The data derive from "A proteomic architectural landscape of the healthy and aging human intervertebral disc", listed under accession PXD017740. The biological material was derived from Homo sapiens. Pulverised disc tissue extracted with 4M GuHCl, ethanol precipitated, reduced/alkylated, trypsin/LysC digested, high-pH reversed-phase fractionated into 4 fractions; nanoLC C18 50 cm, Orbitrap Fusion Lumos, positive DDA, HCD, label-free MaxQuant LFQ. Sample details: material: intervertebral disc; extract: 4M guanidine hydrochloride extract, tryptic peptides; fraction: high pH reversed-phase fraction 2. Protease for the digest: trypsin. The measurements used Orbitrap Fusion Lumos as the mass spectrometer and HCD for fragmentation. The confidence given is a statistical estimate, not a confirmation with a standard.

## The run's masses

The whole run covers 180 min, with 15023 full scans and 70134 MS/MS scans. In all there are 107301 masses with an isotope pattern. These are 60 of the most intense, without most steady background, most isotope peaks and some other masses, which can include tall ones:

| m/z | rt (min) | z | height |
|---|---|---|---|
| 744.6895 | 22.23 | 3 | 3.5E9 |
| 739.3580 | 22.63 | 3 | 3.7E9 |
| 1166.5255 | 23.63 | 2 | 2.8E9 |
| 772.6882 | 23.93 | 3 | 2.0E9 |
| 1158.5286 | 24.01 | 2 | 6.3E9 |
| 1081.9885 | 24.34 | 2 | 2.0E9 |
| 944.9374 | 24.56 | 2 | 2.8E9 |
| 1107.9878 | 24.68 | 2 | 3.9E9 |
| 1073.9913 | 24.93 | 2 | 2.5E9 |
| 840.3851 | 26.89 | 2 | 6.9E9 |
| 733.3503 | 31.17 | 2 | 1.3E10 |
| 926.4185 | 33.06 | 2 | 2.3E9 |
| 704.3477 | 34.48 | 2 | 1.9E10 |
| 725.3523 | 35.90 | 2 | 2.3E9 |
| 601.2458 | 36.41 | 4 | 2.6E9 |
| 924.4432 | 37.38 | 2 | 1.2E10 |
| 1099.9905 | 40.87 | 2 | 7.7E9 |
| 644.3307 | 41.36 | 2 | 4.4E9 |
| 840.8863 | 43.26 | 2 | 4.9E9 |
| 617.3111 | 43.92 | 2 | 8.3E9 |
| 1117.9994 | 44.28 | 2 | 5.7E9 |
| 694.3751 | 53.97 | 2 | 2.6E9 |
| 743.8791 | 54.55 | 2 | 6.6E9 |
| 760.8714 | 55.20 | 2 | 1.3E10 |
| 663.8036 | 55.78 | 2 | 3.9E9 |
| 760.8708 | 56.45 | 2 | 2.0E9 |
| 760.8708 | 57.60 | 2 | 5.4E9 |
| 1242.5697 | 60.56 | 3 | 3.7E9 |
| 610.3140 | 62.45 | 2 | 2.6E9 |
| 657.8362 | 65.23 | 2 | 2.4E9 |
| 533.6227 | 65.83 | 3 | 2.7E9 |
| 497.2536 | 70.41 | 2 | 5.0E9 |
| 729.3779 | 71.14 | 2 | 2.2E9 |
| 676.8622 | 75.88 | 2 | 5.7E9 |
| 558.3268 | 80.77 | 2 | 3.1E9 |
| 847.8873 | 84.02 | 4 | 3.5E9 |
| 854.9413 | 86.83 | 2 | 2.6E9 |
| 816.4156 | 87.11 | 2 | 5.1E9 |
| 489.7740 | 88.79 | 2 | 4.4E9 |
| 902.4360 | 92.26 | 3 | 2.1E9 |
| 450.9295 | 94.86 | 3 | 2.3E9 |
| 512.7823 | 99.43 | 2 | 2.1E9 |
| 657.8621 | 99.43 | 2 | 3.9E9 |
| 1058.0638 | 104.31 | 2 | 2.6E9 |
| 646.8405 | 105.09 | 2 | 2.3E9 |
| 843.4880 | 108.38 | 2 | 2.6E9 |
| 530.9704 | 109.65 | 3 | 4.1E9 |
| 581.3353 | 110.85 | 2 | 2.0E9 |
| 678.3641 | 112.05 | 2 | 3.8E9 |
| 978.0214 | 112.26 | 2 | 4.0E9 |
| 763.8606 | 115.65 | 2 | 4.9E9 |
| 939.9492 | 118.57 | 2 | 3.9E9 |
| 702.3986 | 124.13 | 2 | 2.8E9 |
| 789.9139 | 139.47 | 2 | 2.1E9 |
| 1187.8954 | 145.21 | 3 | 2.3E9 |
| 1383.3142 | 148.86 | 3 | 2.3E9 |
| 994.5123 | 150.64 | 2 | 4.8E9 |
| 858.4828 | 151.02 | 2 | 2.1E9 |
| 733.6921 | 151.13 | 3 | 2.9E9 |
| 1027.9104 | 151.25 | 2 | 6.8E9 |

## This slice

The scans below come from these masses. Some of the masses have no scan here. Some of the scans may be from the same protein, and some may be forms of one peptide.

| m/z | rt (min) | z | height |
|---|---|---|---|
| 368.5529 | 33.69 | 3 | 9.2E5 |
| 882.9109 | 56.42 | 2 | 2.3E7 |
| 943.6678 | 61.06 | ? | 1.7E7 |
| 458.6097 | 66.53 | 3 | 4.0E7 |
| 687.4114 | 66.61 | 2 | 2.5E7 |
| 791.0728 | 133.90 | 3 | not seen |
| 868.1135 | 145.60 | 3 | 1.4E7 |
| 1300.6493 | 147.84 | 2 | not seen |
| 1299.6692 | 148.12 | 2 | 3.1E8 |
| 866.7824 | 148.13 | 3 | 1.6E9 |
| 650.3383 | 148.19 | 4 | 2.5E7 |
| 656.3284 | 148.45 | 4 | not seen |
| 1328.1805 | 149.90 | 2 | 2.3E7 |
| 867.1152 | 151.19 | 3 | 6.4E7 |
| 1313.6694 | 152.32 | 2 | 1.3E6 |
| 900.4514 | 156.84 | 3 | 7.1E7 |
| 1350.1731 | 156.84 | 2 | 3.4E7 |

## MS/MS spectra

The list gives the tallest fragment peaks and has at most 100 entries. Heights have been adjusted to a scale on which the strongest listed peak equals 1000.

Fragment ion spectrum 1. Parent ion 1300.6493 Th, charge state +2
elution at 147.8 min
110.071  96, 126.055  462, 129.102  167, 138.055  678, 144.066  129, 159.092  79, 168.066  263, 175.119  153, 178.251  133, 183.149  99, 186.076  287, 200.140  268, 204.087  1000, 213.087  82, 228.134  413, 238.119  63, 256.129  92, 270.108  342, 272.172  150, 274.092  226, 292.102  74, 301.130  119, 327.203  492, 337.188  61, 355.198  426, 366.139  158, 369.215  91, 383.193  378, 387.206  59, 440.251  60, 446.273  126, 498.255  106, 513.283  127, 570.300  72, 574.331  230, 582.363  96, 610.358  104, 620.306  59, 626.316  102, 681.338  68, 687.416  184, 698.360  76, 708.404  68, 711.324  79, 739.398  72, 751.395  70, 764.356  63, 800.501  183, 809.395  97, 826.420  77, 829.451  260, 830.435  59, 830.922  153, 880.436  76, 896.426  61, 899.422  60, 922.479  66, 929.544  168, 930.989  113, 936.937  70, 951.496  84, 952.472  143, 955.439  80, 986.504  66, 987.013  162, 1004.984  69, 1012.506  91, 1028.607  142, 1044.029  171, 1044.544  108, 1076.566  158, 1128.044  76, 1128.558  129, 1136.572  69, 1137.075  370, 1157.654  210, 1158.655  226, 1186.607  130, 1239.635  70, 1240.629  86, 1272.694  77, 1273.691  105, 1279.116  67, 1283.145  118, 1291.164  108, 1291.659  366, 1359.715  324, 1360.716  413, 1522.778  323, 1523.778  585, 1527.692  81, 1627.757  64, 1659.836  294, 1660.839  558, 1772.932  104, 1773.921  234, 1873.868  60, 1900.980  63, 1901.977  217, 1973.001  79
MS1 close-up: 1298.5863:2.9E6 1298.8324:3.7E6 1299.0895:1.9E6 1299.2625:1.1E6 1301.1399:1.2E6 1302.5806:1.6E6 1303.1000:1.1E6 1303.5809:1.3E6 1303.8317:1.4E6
First choice: NLVWN(+0.98)AGALHYSDEVEIIQGLTR via the M+1 peak
Certainty: more likely than not
Fragment ions: y(13) M+1 at 1523.778, y(14) M+1 at 1660.839, b(3) at 327.203, y(12) M+1 at 1360.716, b(2) at 228.134, y(20)²⁺ at 1137.075, precursor-NH3²⁺ at 1291.659, y(12) at 1359.715, y(13) at 1522.778, y(14) at 1659.836, a(2) at 200.140, y(15) M+1 at 1773.921, y(5) at 574.331, y(10) M+1 at 1158.655, y(17) M+1 at 1901.977, y(10) at 1157.654, y(6) at 687.416, y(7) at 800.501, y(19)²⁺ at 1044.029, y(8) at 929.544, y(18)²⁺ M+1 at 987.013, y(1) at 175.119, y(9) at 1028.607, y(21)²⁺ at 1186.607, y(20)-NH3²⁺ at 1128.558, b(4) at 513.283, y(4) at 446.273, precursor-H2O²⁺ at 1291.164, y(15) at 1772.932, b(8)-H2O at 809.395, imm. H at 110.071, imm. W at 159.092, b(18)-NH3²⁺ at 1004.984, b(6)-H2O at 681.338, y(18)²⁺ at 986.504, y(16)²⁺ at 922.479, y(17) at 1900.980

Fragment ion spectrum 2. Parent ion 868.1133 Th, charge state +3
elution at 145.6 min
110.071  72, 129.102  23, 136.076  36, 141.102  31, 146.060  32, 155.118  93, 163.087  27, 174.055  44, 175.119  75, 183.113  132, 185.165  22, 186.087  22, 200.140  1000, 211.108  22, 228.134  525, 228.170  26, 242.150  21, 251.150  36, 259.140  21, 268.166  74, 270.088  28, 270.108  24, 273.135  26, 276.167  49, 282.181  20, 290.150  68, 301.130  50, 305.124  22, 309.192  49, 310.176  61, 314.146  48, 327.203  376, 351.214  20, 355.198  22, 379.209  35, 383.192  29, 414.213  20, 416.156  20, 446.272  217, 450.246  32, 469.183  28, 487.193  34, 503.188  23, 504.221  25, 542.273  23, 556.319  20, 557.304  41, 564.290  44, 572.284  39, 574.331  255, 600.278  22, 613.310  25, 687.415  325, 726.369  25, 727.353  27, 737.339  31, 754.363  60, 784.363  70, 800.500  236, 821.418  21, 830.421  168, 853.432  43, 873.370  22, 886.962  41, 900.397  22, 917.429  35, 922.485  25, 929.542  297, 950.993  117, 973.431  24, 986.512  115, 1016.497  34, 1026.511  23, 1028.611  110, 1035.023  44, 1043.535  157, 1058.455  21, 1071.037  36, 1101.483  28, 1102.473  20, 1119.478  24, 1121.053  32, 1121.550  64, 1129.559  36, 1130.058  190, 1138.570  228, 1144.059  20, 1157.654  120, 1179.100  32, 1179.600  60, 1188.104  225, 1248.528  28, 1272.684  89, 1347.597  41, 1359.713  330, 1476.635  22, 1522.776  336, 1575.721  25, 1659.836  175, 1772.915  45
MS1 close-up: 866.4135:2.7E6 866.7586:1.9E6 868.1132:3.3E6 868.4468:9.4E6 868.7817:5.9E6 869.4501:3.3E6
First choice: NLVW(+3.99)NAGALHYSDEVEIIQGLTR
Certainty: highly likely
Fragment ions: a(2) at 200.140, b(2) at 228.134, b(3) at 327.203, y(13) at 1522.776, y(12) at 1359.713, y(6) at 687.415, y(8) at 929.542, y(5) at 574.331, y(7) at 800.500, y(20)²⁺ at 1138.570, y(21)²⁺ at 1188.104, y(4) at 446.272, y(20)-NH3²⁺ at 1130.058, y(14) at 1659.836, b(8) at 830.421, y(19)²⁺ at 1043.535, y(10) at 1157.654, y(17)²⁺ at 950.993, y(18)²⁺ at 986.512, y(9) at 1028.611, y(11) at 1272.684, y(1) at 175.119, imm. H at 110.071, VW(+3.99) internal at 290.150, b(3)-NH3 at 310.176, y(21)-NH3²⁺ at 1179.600, HY internal at 301.130, y(2) at 276.167, b(3)-H2O at 309.192, NAGA internal at 314.146, y(15) at 1772.915, y(19)-NH3²⁺ at 1035.023, y(15)²⁺ at 886.962, y(5)-NH3 at 557.304, y(20)-H2O²⁺ at 1129.559, LH internal at 251.150, imm. Y at 136.076, GALH internal at 379.209, y(21)-H2O²⁺ at 1179.100, HY-CO internal at 273.135, y(16)²⁺ at 922.485, b(5)-H2O at 613.310, HYSD internal at 503.188, NA internal at 186.087, W(+3.99)N internal at 305.124, b(2)-NH3 at 211.108, y(2)-NH3 at 259.140, y(14)-H2O²⁺ at 821.418, IQ internal at 242.150, y(5)-H2O at 556.319, LHY internal at 414.213

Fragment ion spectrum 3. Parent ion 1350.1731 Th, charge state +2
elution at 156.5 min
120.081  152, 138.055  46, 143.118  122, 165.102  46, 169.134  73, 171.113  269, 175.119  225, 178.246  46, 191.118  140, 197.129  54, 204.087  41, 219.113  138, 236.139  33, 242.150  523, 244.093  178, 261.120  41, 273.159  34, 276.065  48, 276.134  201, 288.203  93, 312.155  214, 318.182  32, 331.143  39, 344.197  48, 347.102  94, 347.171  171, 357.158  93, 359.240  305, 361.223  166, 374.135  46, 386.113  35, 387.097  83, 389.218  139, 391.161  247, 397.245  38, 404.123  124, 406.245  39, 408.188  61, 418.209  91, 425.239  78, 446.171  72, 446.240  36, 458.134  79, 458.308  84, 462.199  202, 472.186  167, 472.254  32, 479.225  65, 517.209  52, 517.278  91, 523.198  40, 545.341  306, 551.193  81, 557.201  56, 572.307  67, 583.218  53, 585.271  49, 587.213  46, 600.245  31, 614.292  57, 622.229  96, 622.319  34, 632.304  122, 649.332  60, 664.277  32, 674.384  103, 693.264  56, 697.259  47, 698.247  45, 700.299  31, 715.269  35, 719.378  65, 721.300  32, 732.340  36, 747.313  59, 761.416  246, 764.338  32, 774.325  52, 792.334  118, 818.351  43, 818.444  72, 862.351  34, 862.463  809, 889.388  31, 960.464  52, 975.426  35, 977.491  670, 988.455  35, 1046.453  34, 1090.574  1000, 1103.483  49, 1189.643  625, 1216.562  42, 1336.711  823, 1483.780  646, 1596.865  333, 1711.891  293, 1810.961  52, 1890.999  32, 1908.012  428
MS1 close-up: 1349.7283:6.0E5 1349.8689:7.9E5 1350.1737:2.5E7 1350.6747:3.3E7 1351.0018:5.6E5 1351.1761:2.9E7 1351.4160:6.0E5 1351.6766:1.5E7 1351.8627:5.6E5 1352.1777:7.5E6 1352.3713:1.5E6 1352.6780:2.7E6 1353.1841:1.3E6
First choice: AVAFQDC(+57.02)PVDLFFVLDTSESVALR
Certainty: almost certain
Fragment ions: y(10) at 1090.574, y(12) at 1336.711, y(8) at 862.463, y(9) at 977.491, y(13) at 1483.780, y(11) at 1189.643, b(3) at 242.150, y(17) at 1908.012, y(14) at 1596.865, y(5) at 545.341, y(3) at 359.240, y(15) at 1711.891, b(2) at 171.113, FQD internal at 391.161, y(7) at 761.416, y(1) at 175.119, PVD internal at 312.155, AFQD internal at 462.199, FQ internal at 276.134, QD internal at 244.093, AFQ internal at 347.171, DC(+57.02)PV internal at 472.186, a(4) at 361.223, imm. F at 120.081, AF-CO internal at 191.118, b(4) at 389.218, AF internal at 219.113, QDC(+57.02) internal at 404.123, a(2) at 143.118, b(6) at 632.304, b(7) at 792.334, y(6) at 674.384, y(2) at 288.203, C(+57.02)PV internal at 357.158, b(5) at 517.278, y(4) at 458.308, FQDC(+57.02) internal at 551.193, PVDL internal at 425.239, PV-CO internal at 169.134, PVDLF internal at 572.307, PVDLFF internal at 719.378, b(6)-H2O at 614.292, PV internal at 197.129, y(9)-NH3 at 960.464, b(7)-H2O at 774.325, y(16) at 1810.961, b(10) at 1103.483, DC(+57.02) internal at 276.065, b(11) at 1216.562, VAFQ internal at 446.240, b(9) at 988.455, VAF internal at 318.182, y(17)-NH3 at 1890.999, a(7) at 764.338, b(8) at 889.388

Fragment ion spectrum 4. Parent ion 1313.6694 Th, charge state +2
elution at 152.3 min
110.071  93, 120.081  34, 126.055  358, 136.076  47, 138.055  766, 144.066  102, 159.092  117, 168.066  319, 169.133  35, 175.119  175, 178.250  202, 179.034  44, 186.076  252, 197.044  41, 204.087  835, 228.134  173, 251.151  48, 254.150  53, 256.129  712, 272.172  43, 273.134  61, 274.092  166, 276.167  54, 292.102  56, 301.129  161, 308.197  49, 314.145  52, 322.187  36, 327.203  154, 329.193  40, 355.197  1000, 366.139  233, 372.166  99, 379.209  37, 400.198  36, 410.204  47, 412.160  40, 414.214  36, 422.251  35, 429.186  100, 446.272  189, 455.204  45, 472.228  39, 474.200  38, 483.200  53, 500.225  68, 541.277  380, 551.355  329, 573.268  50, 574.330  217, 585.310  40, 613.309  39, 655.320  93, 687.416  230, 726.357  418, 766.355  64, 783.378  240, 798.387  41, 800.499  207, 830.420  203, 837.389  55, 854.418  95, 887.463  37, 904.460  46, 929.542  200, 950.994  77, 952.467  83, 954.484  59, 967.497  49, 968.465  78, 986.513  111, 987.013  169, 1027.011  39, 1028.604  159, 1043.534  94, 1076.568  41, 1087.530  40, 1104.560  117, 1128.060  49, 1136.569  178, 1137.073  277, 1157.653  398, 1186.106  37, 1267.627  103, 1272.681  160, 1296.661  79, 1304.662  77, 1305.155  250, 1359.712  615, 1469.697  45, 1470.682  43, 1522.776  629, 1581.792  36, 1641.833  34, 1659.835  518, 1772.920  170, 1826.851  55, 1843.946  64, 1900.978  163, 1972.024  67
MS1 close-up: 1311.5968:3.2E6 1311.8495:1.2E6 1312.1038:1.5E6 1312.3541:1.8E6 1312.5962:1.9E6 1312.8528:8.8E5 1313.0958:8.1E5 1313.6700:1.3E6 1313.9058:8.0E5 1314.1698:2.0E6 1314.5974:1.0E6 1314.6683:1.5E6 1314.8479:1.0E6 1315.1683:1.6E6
Relative to scan 2, the neutral mass is about 24.01 Da heavier. The peaks in common include that scan's y(11), y(12), y(13), y(14), y(15), y(17)²⁺, y(18)²⁺ and y(19)²⁺. Moved by the same mass: that scan's b(8) to 854.418.
First choice: (+27.99)-NLVWNAGALHYSDEVEIIQGLTR
Certainty: highly likely
Fragment ions: b(3) at 355.197, b(2) at 256.129, y(13) at 1522.776, y(12) at 1359.712, y(14) at 1659.835, b(6) at 726.357, y(10) at 1157.653, b(4) at 541.277, y(20)²⁺ M+1 at 1137.073, precursor-NH3²⁺ at 1305.155, b(7) at 783.378, y(6) at 687.416, y(5) at 574.330, y(7) at 800.499, y(14)²⁺ at 830.420, y(8) at 929.542, y(4) at 446.272, y(20)²⁺ at 1136.569, y(1) at 175.119, a(2) at 228.134, y(15) at 1772.920, y(18)²⁺ M+1 at 987.013, y(17) at 1900.978, WN internal at 301.129, y(11) at 1272.681, y(9) at 1028.604, a(3) at 327.203, b(10) at 1104.560, imm. W at 159.092, y(18)²⁺ at 986.513, b(11) at 1267.627, WNAG internal at 429.186, WNA internal at 372.166, b(8) at 854.418, y(19)²⁺ at 1043.534, imm. H at 110.071, b(5) at 655.320, y(17)²⁺ at 950.994, precursor-H2O²⁺ at 1304.662, y(18) at 1972.024, b(7)-NH3 at 766.355, y(16) at 1843.946, WN-CO internal at 273.134, b(16) at 1826.851, b(8)-NH3 at 837.389, y(2) at 276.167, NAGA internal at 314.145, b(9) at 967.497, y(20)-NH3²⁺ at 1128.060, LH internal at 251.151, imm. Y at 136.076, a(10) at 1076.568, b(10)-NH3 at 1087.530, b(18)²⁺ at 1027.011, GALH internal at 379.209, y(21)²⁺ at 1186.106, ALH internal at 322.187, LHY internal at 414.214, VWN internal at 400.198, y(14)-H2O at 1641.833

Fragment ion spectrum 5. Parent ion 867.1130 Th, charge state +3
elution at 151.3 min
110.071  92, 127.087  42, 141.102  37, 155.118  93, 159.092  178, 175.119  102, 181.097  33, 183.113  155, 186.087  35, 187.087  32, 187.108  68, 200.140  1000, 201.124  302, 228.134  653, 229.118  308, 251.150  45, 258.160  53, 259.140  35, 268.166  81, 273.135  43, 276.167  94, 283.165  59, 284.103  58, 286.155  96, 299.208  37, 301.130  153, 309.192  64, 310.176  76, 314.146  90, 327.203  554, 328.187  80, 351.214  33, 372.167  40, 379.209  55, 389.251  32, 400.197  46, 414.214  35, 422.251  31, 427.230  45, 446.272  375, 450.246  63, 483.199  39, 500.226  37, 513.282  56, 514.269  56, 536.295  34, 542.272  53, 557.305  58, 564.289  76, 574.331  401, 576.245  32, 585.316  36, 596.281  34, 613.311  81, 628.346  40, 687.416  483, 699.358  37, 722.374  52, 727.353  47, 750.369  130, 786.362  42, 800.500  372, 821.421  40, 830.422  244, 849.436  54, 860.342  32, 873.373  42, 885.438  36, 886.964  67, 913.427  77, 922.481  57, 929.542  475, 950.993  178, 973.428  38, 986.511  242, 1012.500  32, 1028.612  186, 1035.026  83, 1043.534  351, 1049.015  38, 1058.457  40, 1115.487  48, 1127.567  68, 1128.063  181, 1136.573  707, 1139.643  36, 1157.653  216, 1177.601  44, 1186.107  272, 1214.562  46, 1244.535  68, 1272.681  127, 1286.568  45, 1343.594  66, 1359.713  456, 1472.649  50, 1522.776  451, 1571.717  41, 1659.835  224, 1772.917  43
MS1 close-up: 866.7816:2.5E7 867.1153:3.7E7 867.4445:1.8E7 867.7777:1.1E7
First choice: NLVWNAGALHYSDEVEIIQGLTR via the M+1 peak
Certainty: about even
Competing matches: N(+0.98)LVWNAGALHYSDEVEIIQGLTR (less likely)
Fragment ions (top candidate): a(2) at 200.140, y(20)²⁺ at 1136.573, b(2) at 228.134, b(3) at 327.203, y(6) at 687.416, y(8) at 929.542, y(12) at 1359.713, y(13) at 1522.776, y(5) at 574.331, y(4) at 446.272, y(7) at 800.500, y(19)²⁺ at 1043.534, EV internal at 229.118, EV-CO internal at 201.124, y(21)²⁺ at 1186.107, y(14)²⁺ at 830.422, y(18)²⁺ at 986.511, y(14) at 1659.835, y(10) at 1157.653, y(9) at 1028.612, y(20)-NH3²⁺ at 1128.063, y(17)²⁺ at 950.993, imm. W at 159.092, WN internal at 301.130, y(11) at 1272.681, y(1) at 175.119, VW internal at 286.155, y(2) at 276.167, imm. H at 110.071, NAGA internal at 314.146, y(19)-NH3²⁺ at 1035.026, b(3)-NH3 at 310.176, y(20)-H2O²⁺ at 1127.567, y(15)²⁺ at 886.964, b(3)-H2O at 309.192, y(5)-NH3 at 557.305, y(16)²⁺ at 922.481, b(4) at 513.282, GALH internal at 379.209, VW-CO internal at 258.160, VWN internal at 400.197, LH internal at 251.150, y(21)-NH3²⁺ at 1177.601, WN-CO internal at 273.135, y(15) at 1772.917, WNA internal at 372.167, y(14)-H2O²⁺ at 821.421, a(3) at 299.208, y(10)-H2O at 1139.643, NA internal at 186.087, y(2)-NH3 at 259.140, LHY internal at 414.214, y(3) at 389.251

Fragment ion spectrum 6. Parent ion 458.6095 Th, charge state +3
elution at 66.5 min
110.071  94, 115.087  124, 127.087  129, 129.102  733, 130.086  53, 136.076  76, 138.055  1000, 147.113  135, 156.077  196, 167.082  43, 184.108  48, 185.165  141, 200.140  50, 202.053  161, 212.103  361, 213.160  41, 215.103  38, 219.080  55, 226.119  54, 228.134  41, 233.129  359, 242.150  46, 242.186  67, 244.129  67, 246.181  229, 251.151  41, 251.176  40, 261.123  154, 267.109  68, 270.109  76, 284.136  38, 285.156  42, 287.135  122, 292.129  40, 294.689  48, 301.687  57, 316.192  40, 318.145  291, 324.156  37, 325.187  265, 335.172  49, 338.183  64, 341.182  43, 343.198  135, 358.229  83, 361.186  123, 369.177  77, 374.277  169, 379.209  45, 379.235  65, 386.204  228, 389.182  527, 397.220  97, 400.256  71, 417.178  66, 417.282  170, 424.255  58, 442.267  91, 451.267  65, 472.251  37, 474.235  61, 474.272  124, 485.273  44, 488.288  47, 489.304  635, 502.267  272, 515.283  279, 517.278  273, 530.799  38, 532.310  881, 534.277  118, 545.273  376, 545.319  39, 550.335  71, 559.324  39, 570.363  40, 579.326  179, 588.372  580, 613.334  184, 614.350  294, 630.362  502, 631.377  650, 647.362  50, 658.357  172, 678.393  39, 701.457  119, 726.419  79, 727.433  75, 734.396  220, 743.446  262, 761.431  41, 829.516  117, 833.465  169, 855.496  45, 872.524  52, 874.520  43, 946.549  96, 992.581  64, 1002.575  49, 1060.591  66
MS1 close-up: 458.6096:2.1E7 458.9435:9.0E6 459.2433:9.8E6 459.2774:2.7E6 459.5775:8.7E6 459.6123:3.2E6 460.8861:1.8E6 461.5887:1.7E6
First choice: LKPYGALVDK(+43.01)VK
Certainty: highly likely
Fragment ions: y(4) at 532.310, y(1)-H2O at 129.102, y(5) at 631.377, PYGA internal at 389.182, b(6) at 630.362, PYG internal at 318.145, y(4)-NH3 at 515.283, PYGAL internal at 502.267, b(7) at 743.446, y(2) at 246.181, VDK(+43.01) internal at 386.204, b(6)-NH3 at 613.334, y(3) at 417.282, y(1) at 147.113, b(7)-NH3 at 726.419, imm. Y at 136.076, y(6)-NH3 at 727.433, y(3)-NH3 at 400.256, b(2) at 242.186, y(1)-NH3 at 130.086, y(8) at 872.524, GAL internal at 242.150, y(8)-NH3 at 855.496, b(4)-NH3 at 485.273, y(5)²⁺ at 316.192, YGA internal at 292.129, b(5) at 559.324

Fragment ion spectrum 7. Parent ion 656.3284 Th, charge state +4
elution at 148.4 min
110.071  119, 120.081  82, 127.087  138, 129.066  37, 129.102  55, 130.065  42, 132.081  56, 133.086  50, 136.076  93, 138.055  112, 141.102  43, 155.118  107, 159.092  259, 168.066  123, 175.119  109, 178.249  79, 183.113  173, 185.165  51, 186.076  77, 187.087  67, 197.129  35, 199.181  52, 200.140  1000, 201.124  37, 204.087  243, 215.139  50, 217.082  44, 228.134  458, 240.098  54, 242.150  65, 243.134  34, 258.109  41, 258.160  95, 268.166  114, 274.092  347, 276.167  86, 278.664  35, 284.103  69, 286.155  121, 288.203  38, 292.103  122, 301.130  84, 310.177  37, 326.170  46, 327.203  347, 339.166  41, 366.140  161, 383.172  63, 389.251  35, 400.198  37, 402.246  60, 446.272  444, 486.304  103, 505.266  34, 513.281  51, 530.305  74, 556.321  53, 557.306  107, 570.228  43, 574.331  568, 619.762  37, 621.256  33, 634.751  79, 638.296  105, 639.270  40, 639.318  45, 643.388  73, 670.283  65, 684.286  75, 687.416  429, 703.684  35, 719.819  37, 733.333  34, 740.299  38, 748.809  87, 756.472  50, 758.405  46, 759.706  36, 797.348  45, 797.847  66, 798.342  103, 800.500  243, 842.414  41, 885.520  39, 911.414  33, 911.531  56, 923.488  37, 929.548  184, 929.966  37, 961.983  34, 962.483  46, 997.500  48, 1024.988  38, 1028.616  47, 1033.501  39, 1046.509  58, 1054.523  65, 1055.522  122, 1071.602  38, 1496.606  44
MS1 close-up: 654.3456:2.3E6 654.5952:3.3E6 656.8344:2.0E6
Compared with scan 4, the neutral mass is about 4.04 Da lighter. Recurring here: that scan's y(1), y(2), y(4), y(5), y(6), y(7), y(8) and y(9). Moved by the same mass, divided by the ion's charge: scan 4's b(18)²⁺ to 1024.988.
First choice: NLVWNAGALHYSDEVEIIQGLTR and an aluminium ion in place of three protons (+23.958 Da), position not fixed by the fragments
Certainty: highly likely
Fragment ions: a(2) at 200.140, y(5) at 574.331, b(2) at 228.134, y(4) at 446.272, y(6) at 687.416, b(3) at 327.203, imm. W at 159.092, y(7) at 800.500, y(8) at 929.548, y(19)²⁺ at 1055.522, VW internal at 286.155, imm. H at 110.071, y(1) at 175.119, y(5)-NH3 at 557.306, b(14)²⁺ M+1 at 798.342, VW-CO internal at 258.160, imm. Y at 136.076, y(2) at 276.167, WN internal at 301.130, b(14)²⁺ at 797.847, IQ internal at 242.150, y(19)-H2O²⁺ at 1046.509, y(8)-H2O at 911.531, y(5)-H2O at 556.321, b(4) at 513.281, LT internal at 215.139, y(9) at 1028.616, b(18)²⁺ at 1024.988, b(3)-NH3 at 310.177, AG internal at 129.066, VWN internal at 400.198, y(3) at 389.251, y(5)-H2O²⁺ at 278.664, LT-H2O internal at 197.129, EI internal at 243.134, b(13)²⁺ at 733.333

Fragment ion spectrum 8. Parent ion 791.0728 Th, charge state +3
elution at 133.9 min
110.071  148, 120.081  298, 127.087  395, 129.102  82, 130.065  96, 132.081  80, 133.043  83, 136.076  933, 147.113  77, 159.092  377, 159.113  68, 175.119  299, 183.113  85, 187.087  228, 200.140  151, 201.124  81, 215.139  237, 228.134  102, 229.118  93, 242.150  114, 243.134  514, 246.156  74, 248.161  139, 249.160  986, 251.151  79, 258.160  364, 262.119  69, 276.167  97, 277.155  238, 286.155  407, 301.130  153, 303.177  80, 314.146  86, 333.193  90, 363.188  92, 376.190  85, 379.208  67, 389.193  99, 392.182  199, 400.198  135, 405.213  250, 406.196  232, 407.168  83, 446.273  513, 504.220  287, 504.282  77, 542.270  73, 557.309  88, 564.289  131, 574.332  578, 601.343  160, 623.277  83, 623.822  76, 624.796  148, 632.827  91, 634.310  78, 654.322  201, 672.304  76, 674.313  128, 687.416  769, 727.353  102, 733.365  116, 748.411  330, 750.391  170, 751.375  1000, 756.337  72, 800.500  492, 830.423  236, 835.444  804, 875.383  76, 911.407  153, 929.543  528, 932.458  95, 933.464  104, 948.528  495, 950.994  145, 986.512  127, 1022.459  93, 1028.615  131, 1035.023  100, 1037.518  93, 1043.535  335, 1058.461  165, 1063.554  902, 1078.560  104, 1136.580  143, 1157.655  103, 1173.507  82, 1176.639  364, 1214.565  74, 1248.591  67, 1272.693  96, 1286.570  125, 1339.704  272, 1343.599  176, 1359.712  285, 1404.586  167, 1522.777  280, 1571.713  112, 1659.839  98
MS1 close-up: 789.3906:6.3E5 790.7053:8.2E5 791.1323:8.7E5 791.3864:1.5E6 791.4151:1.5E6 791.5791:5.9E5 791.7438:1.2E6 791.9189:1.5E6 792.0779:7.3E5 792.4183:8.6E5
Against scan 2, this peptide measures about 231.12 Da lighter. Recurring here: that scan's y(10), y(11), y(12), y(13), y(14), y(17)²⁺, y(18)²⁺ and y(19)²⁺.
First choice: VWNAGALHYSDEVEIIQGLTR
Certainty: almost certain
Fragment ions: imm. Y at 136.076, y(6) at 687.416, y(5) at 574.332, y(8) at 929.543, y(4) at 446.273, y(7) at 800.500, b(2) at 286.155, imm. W at 159.092, a(2) at 258.160, y(19)²⁺ at 1043.535, y(1) at 175.119, y(12) at 1359.712, y(13) at 1522.777, y(14)²⁺ at 830.423, b(12) at 1343.599, imm. H at 110.071, y(17)²⁺ at 950.994, y(20)²⁺ at 1136.580, b(3) at 400.198, y(9) at 1028.615, y(18)²⁺ at 986.512, GAL internal at 242.150, b(14) at 1571.713, y(10) at 1157.655, y(19)-NH3²⁺ at 1035.023, y(14) at 1659.839, y(2) at 276.167, y(11) at 1272.693, y(5)-NH3 at 557.309, NAGA internal at 314.146, b(12)²⁺ at 672.304, b(11) at 1214.565, GALH internal at 379.208

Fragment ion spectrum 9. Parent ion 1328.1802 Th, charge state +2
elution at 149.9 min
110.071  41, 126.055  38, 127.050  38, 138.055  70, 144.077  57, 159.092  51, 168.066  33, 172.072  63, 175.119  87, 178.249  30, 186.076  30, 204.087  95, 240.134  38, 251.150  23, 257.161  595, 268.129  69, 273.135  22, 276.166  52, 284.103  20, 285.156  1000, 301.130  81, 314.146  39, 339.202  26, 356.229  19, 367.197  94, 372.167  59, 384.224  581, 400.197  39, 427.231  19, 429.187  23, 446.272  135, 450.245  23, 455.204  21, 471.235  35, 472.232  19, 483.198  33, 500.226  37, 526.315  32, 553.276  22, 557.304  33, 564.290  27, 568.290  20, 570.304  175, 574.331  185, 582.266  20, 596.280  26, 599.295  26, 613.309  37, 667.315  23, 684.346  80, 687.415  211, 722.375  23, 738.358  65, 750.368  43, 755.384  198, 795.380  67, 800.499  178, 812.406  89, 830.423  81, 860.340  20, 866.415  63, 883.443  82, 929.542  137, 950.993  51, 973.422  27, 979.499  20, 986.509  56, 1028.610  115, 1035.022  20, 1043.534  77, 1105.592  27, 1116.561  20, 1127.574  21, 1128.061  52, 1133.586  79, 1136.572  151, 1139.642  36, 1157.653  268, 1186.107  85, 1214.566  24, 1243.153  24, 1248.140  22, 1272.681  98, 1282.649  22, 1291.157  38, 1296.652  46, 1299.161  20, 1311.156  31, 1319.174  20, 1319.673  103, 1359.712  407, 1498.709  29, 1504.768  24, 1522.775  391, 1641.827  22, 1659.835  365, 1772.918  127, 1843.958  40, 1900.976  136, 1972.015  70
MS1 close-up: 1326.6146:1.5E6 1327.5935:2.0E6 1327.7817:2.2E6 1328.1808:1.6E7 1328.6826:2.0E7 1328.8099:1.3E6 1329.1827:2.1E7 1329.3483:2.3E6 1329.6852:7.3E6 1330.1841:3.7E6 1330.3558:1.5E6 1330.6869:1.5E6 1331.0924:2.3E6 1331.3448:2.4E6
Relative to scan 4, this peptide measures about 29.02 Da heavier. Shared peaks include that scan's y(16), y(17), y(17)²⁺, y(18), y(18)²⁺, y(19)²⁺, y(20)²⁺ and y(21)²⁺. Moved by the same mass: that scan's b(2) to 285.156, b(3) to 384.224, b(4) to 570.304, b(5) to 684.346, b(6) to 755.384.
First choice: (+57.02)-NLVWNAGALHYSDEVEIIQGLTR
Certainty: about even
Fragment ions: b(2) at 285.156, a(2) at 257.161, b(3) at 384.224, y(12) at 1359.712, y(13) at 1522.775, y(14) at 1659.835, y(10) at 1157.653, y(6) at 687.415, b(6) at 755.384, y(5) at 574.331, y(7) at 800.499, b(4) at 570.304, y(20)²⁺ at 1136.572, y(8) at 929.542, y(17) at 1900.976, y(4) at 446.272, y(15) at 1772.918, y(9) at 1028.610, precursor-NH3²⁺ at 1319.673, y(11) at 1272.681, b(3)-NH3 at 367.197, b(7) at 812.406, y(1) at 175.119, y(21)²⁺ at 1186.107, b(8) at 883.443, WN internal at 301.130, y(14)²⁺ at 830.423, b(5) at 684.346, b(10) at 1133.586, y(19)²⁺ at 1043.534, y(18) at 1972.015, b(2)-NH3 at 268.129, b(7)-NH3 at 795.380, b(6)-NH3 at 738.358, b(1) at 172.072, b(8)-NH3 at 866.415, WNA internal at 372.167, a(1) at 144.077, y(18)²⁺ at 986.509, y(20)-NH3²⁺ at 1128.061, y(2) at 276.166, imm. W at 159.092, y(17)²⁺ at 950.993, b(11) at 1296.652, imm. H at 110.071, y(16) at 1843.958, VWN internal at 400.197, NAGA internal at 314.146, y(10)-H2O at 1139.642, VWNA internal at 471.235, y(5)-NH3 at 557.304, b(13) at 1498.709, a(10) at 1105.592, y(13)-H2O at 1504.768, WNAG internal at 429.187, b(5)-NH3 at 667.315, LH internal at 251.150, b(4)-NH3 at 553.276, WN-CO internal at 273.135, y(14)-H2O at 1641.827, y(20)-H2O²⁺ at 1127.574, b(9)-NH3 at 979.499, b(10)-NH3 at 1116.561, precursor-H2O²⁺ at 1319.174, y(19)-NH3²⁺ at 1035.022, a(3) at 356.229

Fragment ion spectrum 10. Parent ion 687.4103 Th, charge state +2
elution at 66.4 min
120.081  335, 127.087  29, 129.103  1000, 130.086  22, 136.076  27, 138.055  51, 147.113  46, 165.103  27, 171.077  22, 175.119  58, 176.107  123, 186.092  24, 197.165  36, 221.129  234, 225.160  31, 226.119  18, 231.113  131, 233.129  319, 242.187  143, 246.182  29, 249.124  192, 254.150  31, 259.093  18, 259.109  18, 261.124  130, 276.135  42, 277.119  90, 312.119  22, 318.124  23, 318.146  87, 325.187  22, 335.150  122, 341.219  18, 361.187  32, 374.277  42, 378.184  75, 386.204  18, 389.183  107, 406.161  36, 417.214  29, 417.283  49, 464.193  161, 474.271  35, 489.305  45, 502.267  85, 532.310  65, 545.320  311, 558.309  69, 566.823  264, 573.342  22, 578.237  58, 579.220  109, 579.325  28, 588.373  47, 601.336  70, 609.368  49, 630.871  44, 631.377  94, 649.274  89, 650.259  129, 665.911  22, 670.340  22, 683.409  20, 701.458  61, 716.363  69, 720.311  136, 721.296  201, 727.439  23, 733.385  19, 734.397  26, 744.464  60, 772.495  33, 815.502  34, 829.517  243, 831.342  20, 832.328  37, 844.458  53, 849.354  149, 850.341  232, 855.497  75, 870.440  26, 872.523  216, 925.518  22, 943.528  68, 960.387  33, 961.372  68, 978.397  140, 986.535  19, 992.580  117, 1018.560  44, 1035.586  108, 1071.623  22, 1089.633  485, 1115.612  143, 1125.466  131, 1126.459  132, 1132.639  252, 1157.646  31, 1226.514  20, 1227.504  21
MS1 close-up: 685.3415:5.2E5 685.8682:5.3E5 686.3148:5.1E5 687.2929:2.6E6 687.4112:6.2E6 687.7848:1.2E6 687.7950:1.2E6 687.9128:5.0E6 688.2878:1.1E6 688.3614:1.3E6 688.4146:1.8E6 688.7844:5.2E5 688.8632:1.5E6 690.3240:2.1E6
The same neutral mass as scan 6, in a different charge state and at about the same time. Shared peaks include that scan's b(2), y(1), y(2), y(3), y(4), y(5) and y(8).
First choice: LKPYGALVDK(+43.01)VK
Certainty: about even
Fragment ions: y(1)-H2O at 129.103, y(10)²⁺ at 566.823, y(10) at 1132.639, y(8) at 872.523, y(10)-NH3 at 1115.612, b(2) at 242.187, y(9) at 1035.586, y(5) at 631.377, y(8)-NH3 at 855.497, y(10)-NH3²⁺ at 558.309, y(4) at 532.310, y(6) at 744.464, y(3) at 417.283, y(1) at 147.113, y(11)²⁺ at 630.871, y(9)-NH3 at 1018.560, y(7) at 815.502, b(2)-NH3 at 225.160, y(2) at 246.182, imm. Y at 136.076, y(6)-NH3 at 727.439, y(1)-NH3 at 130.086

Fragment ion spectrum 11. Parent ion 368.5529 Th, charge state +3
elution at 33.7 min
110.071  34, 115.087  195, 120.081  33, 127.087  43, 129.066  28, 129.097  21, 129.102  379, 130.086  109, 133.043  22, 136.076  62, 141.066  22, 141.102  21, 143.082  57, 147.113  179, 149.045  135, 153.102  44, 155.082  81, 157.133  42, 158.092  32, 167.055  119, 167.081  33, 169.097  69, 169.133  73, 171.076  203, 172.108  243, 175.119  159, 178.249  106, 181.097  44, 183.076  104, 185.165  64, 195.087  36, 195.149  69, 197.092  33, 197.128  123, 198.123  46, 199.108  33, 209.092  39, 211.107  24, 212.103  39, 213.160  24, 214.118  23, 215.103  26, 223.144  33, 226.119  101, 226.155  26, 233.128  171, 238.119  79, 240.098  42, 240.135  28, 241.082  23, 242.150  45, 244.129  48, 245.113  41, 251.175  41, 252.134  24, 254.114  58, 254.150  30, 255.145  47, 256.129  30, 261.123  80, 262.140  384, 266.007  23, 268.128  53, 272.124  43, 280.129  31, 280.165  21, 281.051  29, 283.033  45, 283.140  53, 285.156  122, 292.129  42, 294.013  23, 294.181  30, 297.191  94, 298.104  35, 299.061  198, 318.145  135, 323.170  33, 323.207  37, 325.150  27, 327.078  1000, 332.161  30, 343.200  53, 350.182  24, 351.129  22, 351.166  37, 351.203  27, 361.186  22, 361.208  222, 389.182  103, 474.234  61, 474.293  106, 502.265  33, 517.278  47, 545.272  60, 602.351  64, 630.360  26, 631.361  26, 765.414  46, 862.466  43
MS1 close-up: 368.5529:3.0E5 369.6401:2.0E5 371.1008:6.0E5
Relative to scan 6, this peptide measures about 270.17 Da lighter. Recurring here: that scan's b(6) and y(1). Shifted by that mass: that scan's y(4) to 262.140 (y(2) here), y(5) to 361.208 (y(3) here), y(8) to 602.351 (y(6) here).
First choice: LKPYGALVDK
Certainty: almost certain
Fragment ions: y(2) at 262.140, y(1)-H2O at 129.102, y(3) at 361.208, y(1) at 147.113, y(1)-NH3 at 130.086, y(4) at 474.293, y(6) at 602.351, imm. Y at 136.076, y(3)-H2O at 343.200, y(2)-H2O at 244.129, y(7) at 765.414, y(8) at 862.466, y(2)-NH3 at 245.113, b(6) at 630.360, b(5)²⁺ at 280.165

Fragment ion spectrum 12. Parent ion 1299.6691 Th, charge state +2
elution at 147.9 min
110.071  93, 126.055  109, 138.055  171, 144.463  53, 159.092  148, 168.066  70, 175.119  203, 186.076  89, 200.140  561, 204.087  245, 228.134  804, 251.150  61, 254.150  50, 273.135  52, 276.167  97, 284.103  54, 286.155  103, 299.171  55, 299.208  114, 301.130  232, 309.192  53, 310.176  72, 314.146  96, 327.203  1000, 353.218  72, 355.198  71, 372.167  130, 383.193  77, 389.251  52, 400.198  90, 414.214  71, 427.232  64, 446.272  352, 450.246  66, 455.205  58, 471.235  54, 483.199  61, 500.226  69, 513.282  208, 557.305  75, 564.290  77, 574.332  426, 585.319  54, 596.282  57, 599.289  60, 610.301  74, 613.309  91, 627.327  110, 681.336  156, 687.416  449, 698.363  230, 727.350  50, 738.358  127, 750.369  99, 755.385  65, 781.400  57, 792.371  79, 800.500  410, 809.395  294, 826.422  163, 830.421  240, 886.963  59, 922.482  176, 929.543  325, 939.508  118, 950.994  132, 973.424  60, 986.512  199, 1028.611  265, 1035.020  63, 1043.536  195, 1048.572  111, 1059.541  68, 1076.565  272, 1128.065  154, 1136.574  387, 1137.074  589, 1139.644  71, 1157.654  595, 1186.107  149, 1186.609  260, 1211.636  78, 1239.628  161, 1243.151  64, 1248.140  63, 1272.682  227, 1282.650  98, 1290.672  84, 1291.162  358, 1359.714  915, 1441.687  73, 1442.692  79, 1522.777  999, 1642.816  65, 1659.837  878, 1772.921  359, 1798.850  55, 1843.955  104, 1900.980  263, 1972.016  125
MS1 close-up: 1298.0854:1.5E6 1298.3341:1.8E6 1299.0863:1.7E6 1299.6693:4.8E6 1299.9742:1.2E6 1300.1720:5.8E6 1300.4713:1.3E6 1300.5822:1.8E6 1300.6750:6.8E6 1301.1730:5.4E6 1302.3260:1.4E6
Relative to scan 2, the neutral mass is about 3.99 Da lighter. Recurring here: scan 2's y(13), y(14), y(15), y(15)²⁺, y(16)²⁺, y(17)²⁺, y(18)²⁺ and y(19)²⁺. Moved by the same mass, divided by the ion's charge: that scan's b(8) to 826.422, y(20)²⁺ to 1136.574, y(21)²⁺ to 1186.107.
First choice: NLVWNAGALHYSDEVEIIQGLTR
Certainty: almost certain
Fragment ions: b(3) at 327.203, y(13) at 1522.777, y(12) at 1359.714, y(14) at 1659.837, b(2) at 228.134, y(10) at 1157.654, y(20)²⁺ M+1 at 1137.074, a(2) at 200.140, y(6) at 687.416, y(5) at 574.332, y(7) at 800.500, y(20)²⁺ at 1136.574, y(15) at 1772.921, precursor-NH3²⁺ at 1291.162, y(4) at 446.272, y(8) at 929.543, b(8)-NH3 at 809.395, b(10) at 1076.565, y(9) at 1028.611, y(17) at 1900.980, y(21)²⁺ M+1 at 1186.609, y(14)²⁺ at 830.421, WN internal at 301.130, b(6) at 698.363, y(11) at 1272.682, b(4) at 513.282, y(1) at 175.119, y(18)²⁺ at 986.512, y(19)²⁺ at 1043.536, y(16)²⁺ at 922.482, b(8) at 826.422, b(11) at 1239.628, b(6)-NH3 at 681.336, y(20)-NH3²⁺ at 1128.065, y(21)²⁺ at 1186.107, imm. W at 159.092, y(17)²⁺ at 950.994, WNA internal at 372.167, b(7)-NH3 at 738.358, y(18) at 1972.016, b(9) at 939.508, a(3) at 299.208, a(10) at 1048.572, b(5) at 627.327, y(16) at 1843.955, VW internal at 286.155, y(2) at 276.167, NAGA internal at 314.146, imm. H at 110.071, VWN internal at 400.198, precursor-H2O²⁺ at 1290.672, b(13) M+1 at 1442.692, a(11) at 1211.636, y(5)-NH3 at 557.305, b(5)-NH3 at 610.301, b(13) at 1441.687, b(3)-NH3 at 310.176, LHY internal at 414.214, y(10)-H2O at 1139.644, b(10)-NH3 at 1059.541, y(14)-NH3 at 1642.816, b(7) at 755.385, y(19)-NH3²⁺ at 1035.020, LH internal at 251.150, y(15)²⁺ at 886.963, IQG internal at 299.171, b(16) at 1798.850, VWNA internal at 471.235, b(3)-H2O at 309.192, WN-CO internal at 273.135, y(3) at 389.251

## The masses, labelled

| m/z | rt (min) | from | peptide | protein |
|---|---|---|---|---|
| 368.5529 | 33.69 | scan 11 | LKPYGALVDK | COL6A1 |
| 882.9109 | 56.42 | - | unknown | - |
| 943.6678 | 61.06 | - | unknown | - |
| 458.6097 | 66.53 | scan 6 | LKPYGALVDK(+43.01)VK | COL6A1 |
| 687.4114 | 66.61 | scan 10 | LKPYGALVDK(+43.01)VK (uncertain) | COL6A1, if the peptide is right |
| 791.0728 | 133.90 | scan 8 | VWNAGALHYSDEVEIIQGLTR | COL6A1 |
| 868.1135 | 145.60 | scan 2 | NLVW(+3.99)NAGALHYSDEVEIIQGLTR | COL6A1 |
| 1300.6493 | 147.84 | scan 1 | NLVWN(+0.98)AGALHYSDEVEIIQGLTR via the M+1 peak (uncertain) | COL6A1, if the peptide is right |
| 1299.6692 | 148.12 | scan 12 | NLVWNAGALHYSDEVEIIQGLTR | COL6A1 |
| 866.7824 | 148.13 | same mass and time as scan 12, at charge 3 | NLVWNAGALHYSDEVEIIQGLTR | COL6A1 |
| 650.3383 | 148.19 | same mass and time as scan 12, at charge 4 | NLVWNAGALHYSDEVEIIQGLTR | COL6A1 |
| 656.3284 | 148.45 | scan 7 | NLVWNAGALHYSDEVEIIQGLTR with an aluminium ion in place of three protons (+23.958 Da); the site is not settled | COL6A1 |
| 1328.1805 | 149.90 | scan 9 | (+57.02)-NLVWNAGALHYSDEVEIIQGLTR (uncertain) | COL6A1, if the peptide is right |
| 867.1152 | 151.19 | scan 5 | NLVWNAGALHYSDEVEIIQGLTR via the M+1 peak (uncertain) | COL6A1 |
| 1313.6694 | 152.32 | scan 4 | (+27.99)-NLVWNAGALHYSDEVEIIQGLTR | COL6A1 |
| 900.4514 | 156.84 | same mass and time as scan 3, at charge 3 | AVAFQDC(+57.02)PVDLFFVLDTSESVALR | COL6A1 |
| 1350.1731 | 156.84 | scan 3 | AVAFQDC(+57.02)PVDLFFVLDTSESVALR | COL6A1 |

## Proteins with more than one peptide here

- Scans 2, 3, 4, 5, 6, 7, 8, 11 and 12: 5 peptides of Collagen alpha-1(VI) chain (COL6A1, P12109). These scans cover residues 28-63 and 83-105 of its 1028 residues. Scans 1, 9 and 10 may belong here too.